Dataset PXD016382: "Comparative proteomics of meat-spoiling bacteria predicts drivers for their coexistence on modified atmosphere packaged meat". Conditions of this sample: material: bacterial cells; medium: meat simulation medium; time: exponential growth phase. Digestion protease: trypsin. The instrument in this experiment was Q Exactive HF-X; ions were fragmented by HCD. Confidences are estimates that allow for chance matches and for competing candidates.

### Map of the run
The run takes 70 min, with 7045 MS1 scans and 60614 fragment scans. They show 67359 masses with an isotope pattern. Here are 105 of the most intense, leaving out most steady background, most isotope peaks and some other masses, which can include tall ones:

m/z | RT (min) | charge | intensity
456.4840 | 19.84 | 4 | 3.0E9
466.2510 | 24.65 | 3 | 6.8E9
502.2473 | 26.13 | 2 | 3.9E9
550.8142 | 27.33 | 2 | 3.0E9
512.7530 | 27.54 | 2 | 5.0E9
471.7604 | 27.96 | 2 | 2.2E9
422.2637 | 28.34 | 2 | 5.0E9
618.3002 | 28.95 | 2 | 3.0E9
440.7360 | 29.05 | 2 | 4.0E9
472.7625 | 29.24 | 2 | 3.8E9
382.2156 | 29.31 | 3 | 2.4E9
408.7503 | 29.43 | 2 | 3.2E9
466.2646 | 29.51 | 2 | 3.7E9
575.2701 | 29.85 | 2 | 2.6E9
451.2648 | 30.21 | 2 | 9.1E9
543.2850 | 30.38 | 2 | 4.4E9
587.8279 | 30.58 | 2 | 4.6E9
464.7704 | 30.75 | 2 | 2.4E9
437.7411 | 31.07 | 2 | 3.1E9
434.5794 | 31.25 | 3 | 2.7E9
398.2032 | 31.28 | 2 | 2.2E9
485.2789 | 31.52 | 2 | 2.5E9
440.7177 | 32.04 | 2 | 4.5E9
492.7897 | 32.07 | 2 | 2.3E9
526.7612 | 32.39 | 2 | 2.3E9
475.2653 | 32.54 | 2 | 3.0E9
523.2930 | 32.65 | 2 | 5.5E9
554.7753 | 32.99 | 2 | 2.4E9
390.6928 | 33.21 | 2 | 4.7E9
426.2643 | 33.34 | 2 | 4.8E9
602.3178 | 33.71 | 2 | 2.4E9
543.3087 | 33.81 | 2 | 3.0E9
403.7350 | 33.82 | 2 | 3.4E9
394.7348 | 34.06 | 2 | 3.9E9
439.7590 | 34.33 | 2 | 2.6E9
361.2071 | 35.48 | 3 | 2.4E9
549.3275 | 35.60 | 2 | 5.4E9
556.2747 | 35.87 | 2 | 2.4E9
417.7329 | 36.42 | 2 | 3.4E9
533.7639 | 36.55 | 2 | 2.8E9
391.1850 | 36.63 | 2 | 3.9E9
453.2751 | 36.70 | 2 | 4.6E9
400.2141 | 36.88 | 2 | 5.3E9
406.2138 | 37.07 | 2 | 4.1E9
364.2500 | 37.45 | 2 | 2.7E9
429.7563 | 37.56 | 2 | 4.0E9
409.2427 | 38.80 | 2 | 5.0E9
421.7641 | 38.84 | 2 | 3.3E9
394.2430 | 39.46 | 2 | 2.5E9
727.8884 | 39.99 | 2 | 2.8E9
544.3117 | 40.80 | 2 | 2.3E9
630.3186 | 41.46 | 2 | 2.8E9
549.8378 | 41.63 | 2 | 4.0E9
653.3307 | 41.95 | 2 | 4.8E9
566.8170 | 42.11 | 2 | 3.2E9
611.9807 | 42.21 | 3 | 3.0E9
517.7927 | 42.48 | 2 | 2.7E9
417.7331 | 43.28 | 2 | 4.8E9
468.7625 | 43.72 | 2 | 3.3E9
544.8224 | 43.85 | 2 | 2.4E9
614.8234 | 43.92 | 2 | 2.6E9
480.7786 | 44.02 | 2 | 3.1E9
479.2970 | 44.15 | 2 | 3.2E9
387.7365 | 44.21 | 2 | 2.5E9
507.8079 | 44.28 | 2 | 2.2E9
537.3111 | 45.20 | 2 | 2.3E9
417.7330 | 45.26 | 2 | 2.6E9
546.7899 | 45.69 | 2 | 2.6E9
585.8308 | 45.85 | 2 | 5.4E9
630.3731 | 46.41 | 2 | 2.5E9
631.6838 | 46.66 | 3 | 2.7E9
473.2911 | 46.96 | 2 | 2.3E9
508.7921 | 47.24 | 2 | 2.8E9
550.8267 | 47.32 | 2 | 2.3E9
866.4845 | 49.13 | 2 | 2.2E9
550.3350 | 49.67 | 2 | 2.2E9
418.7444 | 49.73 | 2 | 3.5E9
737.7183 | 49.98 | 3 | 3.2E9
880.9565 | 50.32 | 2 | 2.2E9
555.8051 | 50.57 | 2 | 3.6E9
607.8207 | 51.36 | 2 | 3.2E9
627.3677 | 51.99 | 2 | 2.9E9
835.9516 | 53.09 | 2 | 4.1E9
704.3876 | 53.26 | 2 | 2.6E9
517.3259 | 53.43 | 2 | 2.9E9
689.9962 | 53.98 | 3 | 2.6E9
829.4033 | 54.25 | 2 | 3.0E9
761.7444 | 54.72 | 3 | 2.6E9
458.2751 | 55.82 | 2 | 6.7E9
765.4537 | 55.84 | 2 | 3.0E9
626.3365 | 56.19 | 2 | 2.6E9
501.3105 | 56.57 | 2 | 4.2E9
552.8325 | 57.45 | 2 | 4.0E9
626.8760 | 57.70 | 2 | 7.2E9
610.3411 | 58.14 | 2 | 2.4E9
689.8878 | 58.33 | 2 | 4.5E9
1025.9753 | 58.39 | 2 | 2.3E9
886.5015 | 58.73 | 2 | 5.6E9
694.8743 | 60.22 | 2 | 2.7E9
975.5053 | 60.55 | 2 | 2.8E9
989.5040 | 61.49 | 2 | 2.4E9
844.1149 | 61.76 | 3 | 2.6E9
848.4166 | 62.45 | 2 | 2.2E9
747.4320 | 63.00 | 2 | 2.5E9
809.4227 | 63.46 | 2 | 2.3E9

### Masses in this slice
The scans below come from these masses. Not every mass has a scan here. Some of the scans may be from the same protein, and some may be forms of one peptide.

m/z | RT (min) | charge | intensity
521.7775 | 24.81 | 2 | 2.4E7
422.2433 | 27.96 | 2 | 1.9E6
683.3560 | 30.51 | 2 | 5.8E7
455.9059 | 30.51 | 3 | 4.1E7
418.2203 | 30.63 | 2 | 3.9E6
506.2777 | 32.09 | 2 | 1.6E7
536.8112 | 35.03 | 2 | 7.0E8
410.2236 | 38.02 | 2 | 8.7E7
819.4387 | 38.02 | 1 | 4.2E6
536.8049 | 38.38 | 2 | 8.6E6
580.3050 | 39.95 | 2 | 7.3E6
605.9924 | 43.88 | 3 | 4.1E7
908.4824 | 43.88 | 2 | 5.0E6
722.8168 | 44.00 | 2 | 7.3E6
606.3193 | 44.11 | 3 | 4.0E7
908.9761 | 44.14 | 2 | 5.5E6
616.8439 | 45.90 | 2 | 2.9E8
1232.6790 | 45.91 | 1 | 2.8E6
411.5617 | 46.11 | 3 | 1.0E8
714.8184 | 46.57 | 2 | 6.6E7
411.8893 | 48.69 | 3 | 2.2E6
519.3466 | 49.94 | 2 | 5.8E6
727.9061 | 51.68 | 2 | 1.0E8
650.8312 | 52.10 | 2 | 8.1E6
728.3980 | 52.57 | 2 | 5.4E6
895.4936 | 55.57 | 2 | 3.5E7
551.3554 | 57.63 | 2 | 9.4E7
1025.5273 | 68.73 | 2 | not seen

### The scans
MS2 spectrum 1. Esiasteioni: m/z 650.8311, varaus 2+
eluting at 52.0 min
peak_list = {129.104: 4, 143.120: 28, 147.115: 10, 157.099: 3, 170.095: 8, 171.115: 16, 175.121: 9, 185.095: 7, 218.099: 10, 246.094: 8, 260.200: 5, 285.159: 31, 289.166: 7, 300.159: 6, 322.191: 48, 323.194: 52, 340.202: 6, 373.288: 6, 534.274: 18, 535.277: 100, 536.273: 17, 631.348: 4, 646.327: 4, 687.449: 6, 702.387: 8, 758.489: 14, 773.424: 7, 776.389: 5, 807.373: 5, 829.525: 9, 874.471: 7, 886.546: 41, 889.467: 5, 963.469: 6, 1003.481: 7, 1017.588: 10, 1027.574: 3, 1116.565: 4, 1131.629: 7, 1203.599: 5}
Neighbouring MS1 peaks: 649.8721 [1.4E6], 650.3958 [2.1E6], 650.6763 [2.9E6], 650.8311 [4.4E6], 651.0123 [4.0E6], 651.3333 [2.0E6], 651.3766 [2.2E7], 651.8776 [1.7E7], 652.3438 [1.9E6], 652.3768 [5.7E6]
Best hit: PSIDELLEDNR - high
Protein: Helix-turn-helix transcriptional regulator (C122C_0204, A0A9Q3XTN0)
Fragment assignments: 157.099: a2; 175.121: y1; 185.095: b2; 289.166: y2; 646.327: y5; 1003.481: y8; 1116.565: y9; 1203.599: y10

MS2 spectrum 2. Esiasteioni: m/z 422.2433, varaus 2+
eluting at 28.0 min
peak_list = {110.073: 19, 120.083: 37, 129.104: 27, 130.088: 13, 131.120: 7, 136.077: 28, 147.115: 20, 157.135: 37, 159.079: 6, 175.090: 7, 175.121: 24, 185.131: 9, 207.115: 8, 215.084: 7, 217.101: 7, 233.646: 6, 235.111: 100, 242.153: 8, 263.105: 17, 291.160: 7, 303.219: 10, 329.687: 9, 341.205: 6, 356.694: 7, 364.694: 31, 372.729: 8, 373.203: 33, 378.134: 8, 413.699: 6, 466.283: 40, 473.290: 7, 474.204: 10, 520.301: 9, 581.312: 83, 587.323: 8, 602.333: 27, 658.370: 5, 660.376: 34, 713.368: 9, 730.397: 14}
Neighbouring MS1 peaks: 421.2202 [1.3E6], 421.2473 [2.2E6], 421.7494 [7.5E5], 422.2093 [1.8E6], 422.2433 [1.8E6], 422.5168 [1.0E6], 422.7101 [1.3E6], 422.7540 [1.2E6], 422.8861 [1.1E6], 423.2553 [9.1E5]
Best hit: IQENIAR - moderate
Protein: Peptide chain release factor 2 (prfB, A0A9Q3SXX2), if the peptide is right
Fragment assignments: 175.121: y1; 242.153: b2; 356.694: y6-H2O(2+); 473.290: y4; 602.333: y5; 713.368: y6-NH3; 730.397: y6

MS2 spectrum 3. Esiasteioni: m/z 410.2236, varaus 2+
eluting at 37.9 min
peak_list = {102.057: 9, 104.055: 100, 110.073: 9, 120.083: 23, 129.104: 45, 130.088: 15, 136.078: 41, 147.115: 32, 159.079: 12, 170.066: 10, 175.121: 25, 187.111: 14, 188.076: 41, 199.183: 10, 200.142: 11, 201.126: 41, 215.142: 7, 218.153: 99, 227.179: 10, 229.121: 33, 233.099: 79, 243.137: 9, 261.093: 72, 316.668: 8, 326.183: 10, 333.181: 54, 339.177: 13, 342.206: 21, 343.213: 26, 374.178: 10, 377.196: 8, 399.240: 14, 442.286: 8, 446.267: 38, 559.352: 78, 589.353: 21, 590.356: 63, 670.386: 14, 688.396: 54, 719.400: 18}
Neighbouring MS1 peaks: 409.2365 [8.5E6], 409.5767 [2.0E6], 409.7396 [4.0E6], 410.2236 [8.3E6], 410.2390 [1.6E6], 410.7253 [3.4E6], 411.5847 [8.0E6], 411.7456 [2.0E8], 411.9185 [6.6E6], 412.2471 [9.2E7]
Best hit: MEIIDAK - very high
Protein: Peptide chain release factor 2 (prfB, A0A9Q3SXX2)
Fragment assignments: 102.057: E immonium; 104.055: M immonium; 129.104: y1-H2O; 130.088: y1-NH3; 147.115: y1; 199.183: int(II-CO); 200.142: y2-H2O; 201.126: y2-NH3; 215.142: int(EI-CO); 218.153: y2; 227.179: int(II); 229.121: int(ID); 233.099: a2; 243.137: int(EI); 261.093: b2; 333.181: y3; 342.206: int(IID); 374.178: b3; 446.267: y4; 559.352: y5; 670.386: y6-H2O; 688.396: y6

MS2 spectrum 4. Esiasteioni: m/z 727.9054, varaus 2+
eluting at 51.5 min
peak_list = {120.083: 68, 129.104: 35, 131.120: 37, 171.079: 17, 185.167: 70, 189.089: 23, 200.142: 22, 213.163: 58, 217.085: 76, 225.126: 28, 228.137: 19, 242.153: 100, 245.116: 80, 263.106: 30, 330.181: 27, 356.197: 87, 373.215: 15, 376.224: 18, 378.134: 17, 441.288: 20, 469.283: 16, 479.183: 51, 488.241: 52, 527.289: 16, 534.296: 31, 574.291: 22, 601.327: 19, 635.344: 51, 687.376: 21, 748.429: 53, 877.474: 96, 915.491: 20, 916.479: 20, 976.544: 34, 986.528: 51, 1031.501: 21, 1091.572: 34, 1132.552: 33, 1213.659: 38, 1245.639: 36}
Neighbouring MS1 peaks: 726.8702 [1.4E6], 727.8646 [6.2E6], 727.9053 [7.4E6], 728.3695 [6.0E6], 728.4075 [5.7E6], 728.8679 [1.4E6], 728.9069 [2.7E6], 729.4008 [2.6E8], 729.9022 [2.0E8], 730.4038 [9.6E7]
Best hit: LQNIADIINSKPE - very high
Protein: Helix-turn-helix transcriptional regulator (C122C_0204, A0A9Q3XTN0)
Fragment assignments: 225.126: b2-NH3; 242.153: b2; 245.116: y2; 330.181: int(NSK); 356.197: b3; 373.215: y3; 441.288: a4; 469.283: b4; 574.291: y5; 687.376: y6; 915.491: y8; 986.528: y9; 1213.659: y11
Looks chimeric with: TDFDVELTSAGTAK (2+, m/z 727.86): 217.085: b2; 376.224: y4; 479.183: b4; 534.296: y6; 635.344: y7; 748.429: y8; 877.474: y9; 976.544: y10; 1091.572: y11

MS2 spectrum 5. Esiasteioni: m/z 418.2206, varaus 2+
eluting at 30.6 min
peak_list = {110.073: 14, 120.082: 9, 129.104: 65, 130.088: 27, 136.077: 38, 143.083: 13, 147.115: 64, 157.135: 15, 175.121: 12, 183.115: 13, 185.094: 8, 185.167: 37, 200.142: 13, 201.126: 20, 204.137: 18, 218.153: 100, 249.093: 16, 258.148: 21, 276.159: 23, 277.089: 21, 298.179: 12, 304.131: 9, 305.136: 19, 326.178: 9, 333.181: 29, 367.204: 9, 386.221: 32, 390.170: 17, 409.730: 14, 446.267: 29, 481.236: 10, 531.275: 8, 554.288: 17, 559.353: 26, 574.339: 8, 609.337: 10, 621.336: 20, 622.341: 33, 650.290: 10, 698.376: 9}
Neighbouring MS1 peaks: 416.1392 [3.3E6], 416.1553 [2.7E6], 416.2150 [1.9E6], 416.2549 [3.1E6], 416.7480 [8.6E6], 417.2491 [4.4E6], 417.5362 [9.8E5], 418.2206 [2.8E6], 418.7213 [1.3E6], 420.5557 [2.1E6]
Against scan 3, this peptide measures about 15.99 Da heavier. Shared peaks include scan 3's y1, y2, y3, y4 and y5. Moved by the same mass: scan 3's b2 to 277.089.
Best hit: M[+15.9949]EIIDAK - high
Protein: Peptide chain release factor 2 (prfB, A0A9Q3SXX2)
Fragment assignments: 129.104: y1-H2O; 130.088: y1-NH3; 147.115: y1; 200.142: y2-H2O; 201.126: y2-NH3; 218.153: y2; 249.093: a2; 277.089: b2; 326.178: b3-CH4SO; 333.181: y3; 386.221: parent-CH4SO(2+); 446.267: y4; 554.288: b5-CH4SO; 559.353: y5

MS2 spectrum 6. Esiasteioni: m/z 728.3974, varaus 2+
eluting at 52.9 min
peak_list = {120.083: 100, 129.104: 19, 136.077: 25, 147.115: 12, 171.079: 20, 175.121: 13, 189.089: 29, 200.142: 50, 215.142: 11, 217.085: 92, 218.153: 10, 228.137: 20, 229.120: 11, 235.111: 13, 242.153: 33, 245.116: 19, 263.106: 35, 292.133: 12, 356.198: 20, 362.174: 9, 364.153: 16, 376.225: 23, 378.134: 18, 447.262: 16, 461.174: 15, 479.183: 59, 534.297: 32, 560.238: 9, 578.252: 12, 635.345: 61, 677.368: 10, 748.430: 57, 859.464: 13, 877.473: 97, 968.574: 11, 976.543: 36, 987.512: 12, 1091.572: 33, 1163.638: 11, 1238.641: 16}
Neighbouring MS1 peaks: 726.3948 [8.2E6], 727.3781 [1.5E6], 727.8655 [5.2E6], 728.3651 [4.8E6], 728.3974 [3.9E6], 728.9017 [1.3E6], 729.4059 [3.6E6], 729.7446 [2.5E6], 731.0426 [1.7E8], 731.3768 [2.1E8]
Best hit: unknown

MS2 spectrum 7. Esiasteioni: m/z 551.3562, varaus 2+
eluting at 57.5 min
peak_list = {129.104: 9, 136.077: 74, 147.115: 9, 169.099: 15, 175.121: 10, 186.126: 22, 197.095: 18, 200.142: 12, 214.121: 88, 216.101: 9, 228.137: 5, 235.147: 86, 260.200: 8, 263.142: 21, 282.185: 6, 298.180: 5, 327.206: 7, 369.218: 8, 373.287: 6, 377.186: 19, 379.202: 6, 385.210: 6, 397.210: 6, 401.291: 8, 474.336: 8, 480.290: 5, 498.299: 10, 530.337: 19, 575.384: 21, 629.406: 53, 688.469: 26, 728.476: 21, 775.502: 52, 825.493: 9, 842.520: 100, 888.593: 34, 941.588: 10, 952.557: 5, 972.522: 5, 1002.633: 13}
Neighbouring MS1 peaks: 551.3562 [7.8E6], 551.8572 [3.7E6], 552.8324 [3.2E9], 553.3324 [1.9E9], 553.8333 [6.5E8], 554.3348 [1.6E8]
Best hit: VNLSITTLLK - very high
Protein: Helix-turn-helix transcriptional regulator (C122C_0204, A0A9Q3XTN0)
Fragment assignments: 129.104: y1-H2O; 147.115: y1; 186.126: a2; 197.095: b2-NH3; 214.121: b2; 260.200: y2; 327.206: b3; 373.287: y3; 397.210: b4-NH3; 474.336: y4; 575.384: y5; 688.469: y6; 775.502: y7; 888.593: y8; 1002.633: y9

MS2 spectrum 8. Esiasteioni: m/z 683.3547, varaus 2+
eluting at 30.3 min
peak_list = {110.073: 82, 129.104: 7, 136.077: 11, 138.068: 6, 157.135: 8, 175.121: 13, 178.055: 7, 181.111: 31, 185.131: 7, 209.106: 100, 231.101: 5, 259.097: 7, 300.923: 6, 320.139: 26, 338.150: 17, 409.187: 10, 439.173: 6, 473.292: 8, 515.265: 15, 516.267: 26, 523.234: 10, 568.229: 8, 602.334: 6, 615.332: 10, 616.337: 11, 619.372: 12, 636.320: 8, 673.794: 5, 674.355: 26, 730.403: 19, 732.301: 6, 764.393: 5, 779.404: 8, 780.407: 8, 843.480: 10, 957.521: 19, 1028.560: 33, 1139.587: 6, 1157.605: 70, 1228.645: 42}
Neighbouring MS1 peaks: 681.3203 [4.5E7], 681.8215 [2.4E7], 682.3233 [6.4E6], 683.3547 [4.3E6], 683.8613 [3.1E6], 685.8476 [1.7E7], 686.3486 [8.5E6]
Best hit: HAEANIQENIAR - very high
Protein: Peptide chain release factor 2 (prfB, A0A9Q3SXX2)
Fragment assignments: 110.073: H immonium; 157.135: int(IA-CO); 175.121: y1; 181.111: a2; 185.131: int(IA); 209.106: b2; 320.139: b3-H2O; 338.150: b3; 409.187: b4; 473.292: y4; 523.234: b5; 602.334: y5; 636.320: b6; 674.355: parent-H2O(2+); 843.480: y7; 957.521: y8; 1028.560: y9; 1139.587: y10-H2O; 1157.605: y10; 1228.645: y11

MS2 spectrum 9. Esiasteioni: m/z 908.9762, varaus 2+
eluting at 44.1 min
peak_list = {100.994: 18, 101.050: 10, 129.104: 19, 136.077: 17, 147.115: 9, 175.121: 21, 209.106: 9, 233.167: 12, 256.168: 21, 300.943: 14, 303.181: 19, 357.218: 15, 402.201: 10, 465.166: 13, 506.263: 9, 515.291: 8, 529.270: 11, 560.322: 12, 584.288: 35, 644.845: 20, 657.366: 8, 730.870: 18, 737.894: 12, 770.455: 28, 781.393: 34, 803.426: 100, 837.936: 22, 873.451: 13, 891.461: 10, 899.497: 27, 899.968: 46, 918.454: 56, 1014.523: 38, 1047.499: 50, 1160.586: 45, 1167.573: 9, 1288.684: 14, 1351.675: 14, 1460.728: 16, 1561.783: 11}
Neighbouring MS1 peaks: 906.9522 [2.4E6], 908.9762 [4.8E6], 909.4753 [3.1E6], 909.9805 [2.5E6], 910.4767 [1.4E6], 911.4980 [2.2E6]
Best hit: AALTGDKLEN[+0.9840]GWGSQIR - very high
Protein: Peptide chain release factor 2 (prfB, A0A9Q3SXX2)
Fragment assignments: 175.121: y1; 256.168: b3; 357.218: b4; 402.201: int(TGDK); 529.270: b6; 560.322: y5; 644.845: y11(2+); 657.366: b7; 730.870: y13(2+); 770.455: b8; 781.393: y14(2+); 803.426: y7; 837.936: y15(2+); 873.451: y16(2+); 899.497: b9; 899.968: parent-H2O(2+); 918.454: y8; 1014.523: b10; 1047.499: y9; 1160.586: y10; 1288.684: y11; 1460.728: y13; 1561.783: y14

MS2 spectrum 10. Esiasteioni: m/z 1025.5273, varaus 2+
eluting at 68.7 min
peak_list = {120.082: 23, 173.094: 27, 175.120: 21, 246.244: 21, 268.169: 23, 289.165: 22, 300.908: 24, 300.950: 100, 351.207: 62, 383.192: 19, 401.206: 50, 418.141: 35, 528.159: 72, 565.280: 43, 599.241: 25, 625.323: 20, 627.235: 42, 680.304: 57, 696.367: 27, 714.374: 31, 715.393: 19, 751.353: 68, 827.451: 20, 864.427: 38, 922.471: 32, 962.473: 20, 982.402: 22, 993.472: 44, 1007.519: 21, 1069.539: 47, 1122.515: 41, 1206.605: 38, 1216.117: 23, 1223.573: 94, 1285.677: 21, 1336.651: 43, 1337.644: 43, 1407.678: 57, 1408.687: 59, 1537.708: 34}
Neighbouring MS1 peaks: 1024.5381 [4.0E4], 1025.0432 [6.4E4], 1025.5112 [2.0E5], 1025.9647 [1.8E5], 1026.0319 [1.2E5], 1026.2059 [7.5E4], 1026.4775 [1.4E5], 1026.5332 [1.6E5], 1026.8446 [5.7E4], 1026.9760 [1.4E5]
Best hit: ATLDLEALTEEIADFENR - high
Protein: Peptide chain release factor 2 (prfB, A0A9Q3SXX2)
Fragment assignments: 120.082: F immonium; 173.094: b2; 175.120: y1; 268.169: b3-H2O; 289.165: y2; 383.192: b4-H2O; 401.206: b4; 565.280: y4; 625.323: b6-H2O; 680.304: y5; 696.367: b7-H2O; 714.374: b7; 827.451: b8; 864.427: y7; 993.472: y8; 1122.515: y9; 1223.573: y10; 1336.651: y11; 1337.644: y11 isotope; 1407.678: y12; 1408.687: y12 isotope

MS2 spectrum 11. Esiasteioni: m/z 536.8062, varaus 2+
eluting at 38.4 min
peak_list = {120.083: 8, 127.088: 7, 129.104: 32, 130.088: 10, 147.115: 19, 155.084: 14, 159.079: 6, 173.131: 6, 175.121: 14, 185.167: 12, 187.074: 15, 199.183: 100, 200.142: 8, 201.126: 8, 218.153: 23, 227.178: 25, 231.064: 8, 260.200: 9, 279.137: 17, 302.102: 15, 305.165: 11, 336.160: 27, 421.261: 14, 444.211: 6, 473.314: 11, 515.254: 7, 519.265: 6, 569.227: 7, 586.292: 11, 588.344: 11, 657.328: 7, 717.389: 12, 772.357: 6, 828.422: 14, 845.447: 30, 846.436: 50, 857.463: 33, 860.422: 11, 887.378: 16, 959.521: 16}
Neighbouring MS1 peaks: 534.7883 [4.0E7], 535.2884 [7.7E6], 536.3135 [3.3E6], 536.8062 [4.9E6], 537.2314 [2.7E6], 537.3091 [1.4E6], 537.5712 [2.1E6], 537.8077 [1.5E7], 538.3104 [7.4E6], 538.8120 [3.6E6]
Best hit: IIEEN[+0.9840]NVLK - high
Protein: Peptide chain release factor 2 (prfB, A0A9Q3SXX2)
Fragment assignments: 129.104: y1-H2O; 130.088: y1-NH3; 147.115: y1; 199.183: a2; 227.178: b2; 260.200: y2; 473.314: y4; 588.344: y5; 717.389: y6; 828.422: y7-H2O; 846.436: y7; 959.521: y8

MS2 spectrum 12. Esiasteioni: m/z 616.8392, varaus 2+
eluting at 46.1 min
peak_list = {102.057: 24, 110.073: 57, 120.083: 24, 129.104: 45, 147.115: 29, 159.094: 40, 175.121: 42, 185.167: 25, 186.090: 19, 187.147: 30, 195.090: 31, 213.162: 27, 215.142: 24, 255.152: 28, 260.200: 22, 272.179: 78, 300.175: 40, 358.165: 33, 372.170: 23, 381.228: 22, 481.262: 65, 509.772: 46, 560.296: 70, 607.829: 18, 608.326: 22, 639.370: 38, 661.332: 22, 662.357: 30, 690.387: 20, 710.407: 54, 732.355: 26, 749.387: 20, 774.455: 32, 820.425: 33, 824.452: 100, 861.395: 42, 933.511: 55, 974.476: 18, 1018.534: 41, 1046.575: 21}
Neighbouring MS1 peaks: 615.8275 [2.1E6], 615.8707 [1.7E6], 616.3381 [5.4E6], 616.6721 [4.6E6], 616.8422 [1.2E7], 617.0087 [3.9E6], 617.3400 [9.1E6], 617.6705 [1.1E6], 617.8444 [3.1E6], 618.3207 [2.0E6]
Best hit: ITGHNAFGFLR - very high
Protein: Peptide chain release factor 2 (prfB, A0A9Q3SXX2)
Fragment assignments: 110.073: H immonium; 120.083: F immonium; 175.121: y1; 186.090: int(NA); 187.147: a2; 195.090: int(GH); 215.142: b2; 481.262: y8(2+); 509.772: y9(2+); 560.296: y10(2+); 607.829: parent-H2O(2+); 608.326: parent-NH3(2+); 639.370: y5; 710.407: y6; 824.452: y7; 1018.534: y9
Looks chimeric with: WLLASTNSNVK (2+, m/z 616.84): 147.115: y1; 300.175: b2; 662.357: y6; 749.387: y7; 820.425: y8; 933.511: y9

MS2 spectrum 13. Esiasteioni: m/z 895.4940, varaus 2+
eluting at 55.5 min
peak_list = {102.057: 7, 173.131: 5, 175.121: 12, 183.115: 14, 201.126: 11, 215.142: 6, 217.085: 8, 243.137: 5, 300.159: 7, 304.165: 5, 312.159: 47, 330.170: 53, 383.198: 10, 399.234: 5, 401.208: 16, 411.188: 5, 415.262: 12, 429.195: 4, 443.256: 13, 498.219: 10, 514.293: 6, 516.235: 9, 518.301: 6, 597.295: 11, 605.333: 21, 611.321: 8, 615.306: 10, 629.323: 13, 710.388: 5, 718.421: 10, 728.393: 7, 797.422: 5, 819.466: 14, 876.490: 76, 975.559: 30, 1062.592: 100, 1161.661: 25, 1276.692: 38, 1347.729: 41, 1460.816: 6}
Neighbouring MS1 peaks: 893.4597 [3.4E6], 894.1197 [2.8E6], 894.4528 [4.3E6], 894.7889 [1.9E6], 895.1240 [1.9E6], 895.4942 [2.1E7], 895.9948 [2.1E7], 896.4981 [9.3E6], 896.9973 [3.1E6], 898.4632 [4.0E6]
Best hit: LSEIADVSVGTISTLER - very high
Protein: Helix-turn-helix transcriptional regulator (C122C_0204, A0A9Q3XTN0)
Fragment assignments: 102.057: E immonium; 173.131: a2; 175.121: y1; 183.115: b2-H2O; 201.126: b2; 215.142: int(TI); 217.085: int(SE); 243.137: int(EI); 300.159: int(IAD); 304.165: y2; 312.159: b3-H2O; 330.170: b3; 401.208: int(SEIA); 415.262: a4; 443.256: b4; 514.293: b5; 518.301: y4; 605.333: y5; 629.323: b6; 718.421: y6; 728.393: b7; 797.422: b8-H2O; 819.466: y7; 876.490: y8; 975.559: y9; 1062.592: y10; 1161.661: y11; 1276.692: y12; 1347.729: y13; 1460.816: y14

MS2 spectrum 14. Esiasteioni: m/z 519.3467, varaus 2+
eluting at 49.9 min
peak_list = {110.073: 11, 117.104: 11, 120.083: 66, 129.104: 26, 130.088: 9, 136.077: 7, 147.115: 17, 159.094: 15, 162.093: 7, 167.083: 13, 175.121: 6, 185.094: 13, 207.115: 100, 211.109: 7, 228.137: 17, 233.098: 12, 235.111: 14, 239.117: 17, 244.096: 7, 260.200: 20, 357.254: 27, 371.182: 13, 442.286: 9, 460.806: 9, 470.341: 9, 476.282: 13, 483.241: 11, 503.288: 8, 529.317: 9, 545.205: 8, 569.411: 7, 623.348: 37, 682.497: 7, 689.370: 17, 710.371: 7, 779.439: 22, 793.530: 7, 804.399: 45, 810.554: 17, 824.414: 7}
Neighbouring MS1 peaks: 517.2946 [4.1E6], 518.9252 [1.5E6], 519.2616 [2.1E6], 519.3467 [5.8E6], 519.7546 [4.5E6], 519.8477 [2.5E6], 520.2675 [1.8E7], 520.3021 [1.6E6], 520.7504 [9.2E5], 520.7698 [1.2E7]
Best hit: VQQLVLPIK - very high
Protein: Integrase/recombinase plasmid associated, putative (C122C_1077, A0ABM9V5E7)
Fragment assignments: 129.104: y1-H2O; 130.088: y1-NH3; 147.115: y1; 211.109: b2-NH3; 228.137: b2; 260.200: y2; 357.254: y3; 470.341: y4; 569.411: y5; 682.497: y6; 793.530: y7-NH3; 810.554: y7

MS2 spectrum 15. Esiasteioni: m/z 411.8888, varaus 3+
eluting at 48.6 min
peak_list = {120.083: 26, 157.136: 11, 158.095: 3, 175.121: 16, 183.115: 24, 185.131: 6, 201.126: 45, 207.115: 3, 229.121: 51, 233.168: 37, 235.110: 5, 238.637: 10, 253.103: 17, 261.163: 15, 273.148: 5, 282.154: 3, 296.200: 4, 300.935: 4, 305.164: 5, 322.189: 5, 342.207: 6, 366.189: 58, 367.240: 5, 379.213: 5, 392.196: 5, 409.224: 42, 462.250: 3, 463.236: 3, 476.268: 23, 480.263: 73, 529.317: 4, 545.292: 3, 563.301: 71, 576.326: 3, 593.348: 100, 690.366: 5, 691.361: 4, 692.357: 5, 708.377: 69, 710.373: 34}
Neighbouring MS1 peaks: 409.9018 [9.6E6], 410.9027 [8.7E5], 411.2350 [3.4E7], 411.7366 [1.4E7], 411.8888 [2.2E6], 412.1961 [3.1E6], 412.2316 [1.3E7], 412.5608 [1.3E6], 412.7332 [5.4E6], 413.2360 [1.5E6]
Best hit: not identified

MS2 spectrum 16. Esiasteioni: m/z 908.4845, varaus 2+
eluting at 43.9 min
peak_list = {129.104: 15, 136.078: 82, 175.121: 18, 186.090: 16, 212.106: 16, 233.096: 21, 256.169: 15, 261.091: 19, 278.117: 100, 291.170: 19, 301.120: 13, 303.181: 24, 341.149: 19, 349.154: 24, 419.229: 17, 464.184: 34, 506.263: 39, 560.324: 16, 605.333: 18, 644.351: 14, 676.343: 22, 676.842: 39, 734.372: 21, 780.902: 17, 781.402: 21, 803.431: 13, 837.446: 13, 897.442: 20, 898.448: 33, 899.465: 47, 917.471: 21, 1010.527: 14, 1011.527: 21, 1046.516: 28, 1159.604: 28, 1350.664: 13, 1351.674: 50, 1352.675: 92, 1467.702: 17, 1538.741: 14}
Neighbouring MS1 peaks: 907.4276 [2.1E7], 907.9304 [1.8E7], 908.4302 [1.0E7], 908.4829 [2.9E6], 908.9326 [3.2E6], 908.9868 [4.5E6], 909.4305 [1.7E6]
Against scan 9, the neutral mass is about 0.98 Da lighter. Recurring here: scan 9's b3, y1, y5 and y7. Shifted by that mass, divided by the ion's charge: scan 9's y8 to 917.471, y9 to 1046.516, y10 to 1159.604, y11(2+) to 644.351, y14(2+) to 780.902.
Best hit: AALTGDKLENGWGSQIR - very high
Protein: Peptide chain release factor 2 (prfB, A0A9Q3SXX2)
Fragment assignments: 175.121: y1; 256.169: b3; 301.120: int(ENG); 560.324: y5; 644.351: y11(2+); 780.902: y14(2+); 781.402: y14(2+) isotope; 803.431: y7; 837.446: y15(2+); 917.471: y8; 1046.516: y9; 1159.604: y10
Looks chimeric with: YNADPNELYEVSGASGK (2+, m/z 907.43): 278.117: b2; 291.170: y3; 349.154: b3; 419.229: y5; 464.184: b4; 506.263: y6; 605.333: y7; 897.442: y9; 1010.527: y10; 1350.664: y13

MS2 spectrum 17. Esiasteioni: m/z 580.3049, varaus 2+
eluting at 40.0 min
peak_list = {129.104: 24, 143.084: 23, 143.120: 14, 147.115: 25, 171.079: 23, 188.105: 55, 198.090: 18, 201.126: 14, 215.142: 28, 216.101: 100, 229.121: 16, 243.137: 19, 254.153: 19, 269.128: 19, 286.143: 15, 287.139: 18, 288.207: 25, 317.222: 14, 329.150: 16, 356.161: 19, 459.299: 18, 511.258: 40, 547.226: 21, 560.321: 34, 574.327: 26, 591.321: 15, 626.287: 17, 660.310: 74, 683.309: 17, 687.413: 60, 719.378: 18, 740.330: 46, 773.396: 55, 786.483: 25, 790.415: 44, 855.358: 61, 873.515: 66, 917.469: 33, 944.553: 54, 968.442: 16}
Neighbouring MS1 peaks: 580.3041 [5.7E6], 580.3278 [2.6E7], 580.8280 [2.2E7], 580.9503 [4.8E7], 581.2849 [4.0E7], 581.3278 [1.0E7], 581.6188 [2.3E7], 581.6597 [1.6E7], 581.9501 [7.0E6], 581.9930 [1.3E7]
Best hit: LENGWGSQIR - high
Protein: Peptide chain release factor 2 (prfB, A0A9Q3SXX2)
Fragment assignments: 215.142: a2; 243.137: b2; 288.207: y2; 560.321: y5; 855.358: b8-NH3; 917.469: y8; 968.442: b9-NH3

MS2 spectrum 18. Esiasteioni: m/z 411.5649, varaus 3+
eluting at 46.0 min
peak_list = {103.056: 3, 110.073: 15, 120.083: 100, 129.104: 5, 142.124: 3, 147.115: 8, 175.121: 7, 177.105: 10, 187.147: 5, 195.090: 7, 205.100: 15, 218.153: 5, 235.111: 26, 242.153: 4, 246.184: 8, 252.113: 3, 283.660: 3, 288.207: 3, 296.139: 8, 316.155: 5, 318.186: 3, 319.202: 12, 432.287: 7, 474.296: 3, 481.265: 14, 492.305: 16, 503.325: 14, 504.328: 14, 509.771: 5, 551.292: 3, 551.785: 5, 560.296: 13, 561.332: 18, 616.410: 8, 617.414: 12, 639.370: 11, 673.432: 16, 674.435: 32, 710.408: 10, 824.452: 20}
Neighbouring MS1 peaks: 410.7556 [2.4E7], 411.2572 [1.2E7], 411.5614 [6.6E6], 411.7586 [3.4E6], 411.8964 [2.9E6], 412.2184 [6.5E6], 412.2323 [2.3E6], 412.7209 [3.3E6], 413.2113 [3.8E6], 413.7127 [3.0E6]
Same neutral mass as scan 12, at another charge and at about the same time. The peaks in common include scan 12's y1, y5, y6, y7, y8(2+), y9(2+) and y10(2+).
Best hit: ITGHNAFGFLR - high
Protein: Peptide chain release factor 2 (prfB, A0A9Q3SXX2)
Fragment assignments: 110.073: H immonium; 120.083: F immonium; 175.121: y1; 177.105: int(FG-CO); 187.147: a2; 195.090: int(GH); 205.100: int(FG); 252.113: int(HN); 288.207: y2; 296.139: int(TGH); 318.186: int(GFL); 481.265: y8(2+); 509.771: y9(2+); 551.292: y10-H2O(2+); 551.785: y10-NH3(2+); 560.296: y10(2+); 639.370: y5; 710.408: y6; 824.452: y7

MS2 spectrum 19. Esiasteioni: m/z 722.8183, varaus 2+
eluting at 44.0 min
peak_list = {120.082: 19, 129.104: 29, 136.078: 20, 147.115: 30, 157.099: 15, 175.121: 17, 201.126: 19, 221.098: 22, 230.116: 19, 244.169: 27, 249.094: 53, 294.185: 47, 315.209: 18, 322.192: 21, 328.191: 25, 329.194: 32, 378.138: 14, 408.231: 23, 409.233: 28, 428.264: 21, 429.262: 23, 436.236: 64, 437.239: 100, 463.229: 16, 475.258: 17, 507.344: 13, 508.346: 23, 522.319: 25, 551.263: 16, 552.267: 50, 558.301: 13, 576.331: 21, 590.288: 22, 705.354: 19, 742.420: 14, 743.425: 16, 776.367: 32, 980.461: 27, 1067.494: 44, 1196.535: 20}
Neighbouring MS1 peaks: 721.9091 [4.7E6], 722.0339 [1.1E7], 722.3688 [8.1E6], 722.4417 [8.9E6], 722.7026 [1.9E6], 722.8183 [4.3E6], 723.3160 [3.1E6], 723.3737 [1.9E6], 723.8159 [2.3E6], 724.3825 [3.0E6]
Best hit: M[+15.9949]TESGFWDDNVK - very high
Protein: Peptide chain release factor 2 (prfB, A0A9Q3SXX2)
Fragment assignments: 120.082: F immonium; 129.104: y1-H2O; 147.115: y1; 221.098: a2; 249.094: b2; 378.138: b3; 475.258: y4; 590.288: y5; 776.367: y6; 980.461: y8; 1067.494: y9; 1196.535: y10

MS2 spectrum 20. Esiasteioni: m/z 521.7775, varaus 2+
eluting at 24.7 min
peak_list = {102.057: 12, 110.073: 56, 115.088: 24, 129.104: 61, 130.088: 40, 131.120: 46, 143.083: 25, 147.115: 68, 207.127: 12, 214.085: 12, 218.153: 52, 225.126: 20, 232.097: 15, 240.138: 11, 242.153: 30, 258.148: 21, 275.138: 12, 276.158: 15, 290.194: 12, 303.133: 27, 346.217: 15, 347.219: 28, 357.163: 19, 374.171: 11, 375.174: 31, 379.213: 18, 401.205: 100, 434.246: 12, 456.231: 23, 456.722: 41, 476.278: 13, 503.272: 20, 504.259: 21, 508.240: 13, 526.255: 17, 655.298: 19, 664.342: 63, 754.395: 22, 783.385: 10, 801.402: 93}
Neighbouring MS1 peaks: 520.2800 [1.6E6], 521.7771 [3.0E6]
Best hit: LQHGMTVEK - very high
Protein: Helix-turn-helix transcriptional regulator (C122C_0204, A0A9Q3XTN0)
Fragment assignments: 102.057: E immonium; 110.073: H immonium; 129.104: y1-H2O; 130.088: y1-NH3; 147.115: y1; 225.126: b2-NH3; 242.153: b2; 258.148: y2-H2O; 275.138: b5-H2O(2+); 276.158: y2; 379.213: b3; 401.205: y7(2+); 456.231: y8-H2O(2+); 456.722: y8-NH3(2+); 476.278: y4; 664.342: y6; 783.385: y7-H2O; 801.402: y7

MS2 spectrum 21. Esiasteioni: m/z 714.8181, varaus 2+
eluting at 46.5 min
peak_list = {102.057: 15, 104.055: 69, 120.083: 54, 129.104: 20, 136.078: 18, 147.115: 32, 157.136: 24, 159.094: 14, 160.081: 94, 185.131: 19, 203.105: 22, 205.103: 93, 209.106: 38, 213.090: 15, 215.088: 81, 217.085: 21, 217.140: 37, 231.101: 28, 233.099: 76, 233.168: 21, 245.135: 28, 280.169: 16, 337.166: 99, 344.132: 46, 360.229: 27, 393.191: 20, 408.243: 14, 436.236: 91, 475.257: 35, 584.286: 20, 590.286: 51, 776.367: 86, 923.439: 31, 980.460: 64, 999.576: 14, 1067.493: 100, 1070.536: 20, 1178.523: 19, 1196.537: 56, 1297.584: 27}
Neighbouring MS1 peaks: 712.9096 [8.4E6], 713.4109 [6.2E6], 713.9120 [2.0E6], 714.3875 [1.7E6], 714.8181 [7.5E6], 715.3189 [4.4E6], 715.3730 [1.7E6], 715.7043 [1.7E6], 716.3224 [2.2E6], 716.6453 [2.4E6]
Compared with scan 19, this peptide measures about 16.00 Da lighter. Shared peaks include that scan's y1, y4, y5, y6, y8, y9 and y10. Shifted by that mass: scan 19's b2 to 233.099.
Best hit: MTESGFWDDNVK - very high
Protein: Peptide chain release factor 2 (prfB, A0A9Q3SXX2)
Fragment assignments: 102.057: E immonium; 104.055: M immonium; 120.083: F immonium; 129.104: y1-H2O; 147.115: y1; 159.094: W immonium; 203.105: int(TE-CO); 205.103: a2; 213.090: int(TE-H2O); 215.088: b2-H2O; 217.085: int(ES); 231.101: int(TE); 233.099: b2; 344.132: b3-H2O; 360.229: y3; 475.257: y4; 590.286: y5; 776.367: y6; 923.439: y7; 980.460: y8; 1067.493: y9; 1178.523: y10-H2O; 1196.537: y10; 1297.584: y11

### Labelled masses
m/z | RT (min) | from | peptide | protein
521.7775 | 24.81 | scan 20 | LQHGMTVEK | Helix-turn-helix transcriptional regulator (A0A9Q3XTN0)
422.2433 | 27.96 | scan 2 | IQENIAR (uncertain) | prfB, if the peptide is right
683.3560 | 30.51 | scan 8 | HAEANIQENIAR | prfB
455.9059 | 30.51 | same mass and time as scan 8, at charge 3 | HAEANIQENIAR | prfB
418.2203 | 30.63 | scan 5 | M[+15.9949]EIIDAK | prfB
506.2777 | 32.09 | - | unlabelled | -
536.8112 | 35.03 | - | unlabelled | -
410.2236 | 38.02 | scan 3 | MEIIDAK | prfB
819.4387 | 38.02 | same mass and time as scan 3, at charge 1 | MEIIDAK | prfB
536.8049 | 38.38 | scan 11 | IIEEN[+0.9840]NVLK | prfB
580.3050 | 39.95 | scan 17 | LENGWGSQIR | prfB
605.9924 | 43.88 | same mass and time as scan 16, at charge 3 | AALTGDKLENGWGSQIR | prfB
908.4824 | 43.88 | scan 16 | AALTGDKLENGWGSQIR | prfB
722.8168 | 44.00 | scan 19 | M[+15.9949]TESGFWDDNVK | prfB
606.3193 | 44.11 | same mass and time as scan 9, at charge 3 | AALTGDKLEN[+0.9840]GWGSQIR | prfB
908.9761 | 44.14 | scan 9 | AALTGDKLEN[+0.9840]GWGSQIR | prfB
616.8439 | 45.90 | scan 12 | ITGHNAFGFLR | prfB
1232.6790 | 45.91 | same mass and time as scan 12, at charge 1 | ITGHNAFGFLR | prfB
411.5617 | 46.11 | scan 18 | ITGHNAFGFLR | prfB
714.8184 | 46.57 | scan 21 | MTESGFWDDNVK | prfB
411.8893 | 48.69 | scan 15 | unlabelled | -
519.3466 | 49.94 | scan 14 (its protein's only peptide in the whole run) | VQQLVLPIK | Integrase/recombinase plasmid associated, putative (A0ABM9V5E7) (rests on one peptide)
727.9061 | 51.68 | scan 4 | LQNIADIINSKPE | Helix-turn-helix transcriptional regulator (A0A9Q3XTN0)
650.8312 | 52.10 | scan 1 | PSIDELLEDNR | Helix-turn-helix transcriptional regulator (A0A9Q3XTN0)
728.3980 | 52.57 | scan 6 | unlabelled | -
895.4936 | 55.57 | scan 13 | LSEIADVSVGTISTLER | Helix-turn-helix transcriptional regulator (A0A9Q3XTN0)
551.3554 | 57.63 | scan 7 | VNLSITTLLK | Helix-turn-helix transcriptional regulator (A0A9Q3XTN0)
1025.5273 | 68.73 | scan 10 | ATLDLEALTEEIADFENR | prfB

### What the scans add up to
- Scans 1, 4, 7, 13 and 20: 5 peptides of Helix-turn-helix transcriptional regulator (C122C_0204, A0A9Q3XTN0). These scans cover residues 17-42, 46-55, 73-83 and 89-101 of its 101 residues.
- Scans 3, 5, 8, 9, 10, 11, 12, 16, 17, 18, 19 and 21: 8 peptides of Peptide chain release factor 2 (prfB, A0A9Q3SXX2). These scans cover residues 1-19, 22-51, 55-63, 183-193 and 308-324 of its 372 residues. Scan 2 may belong here too.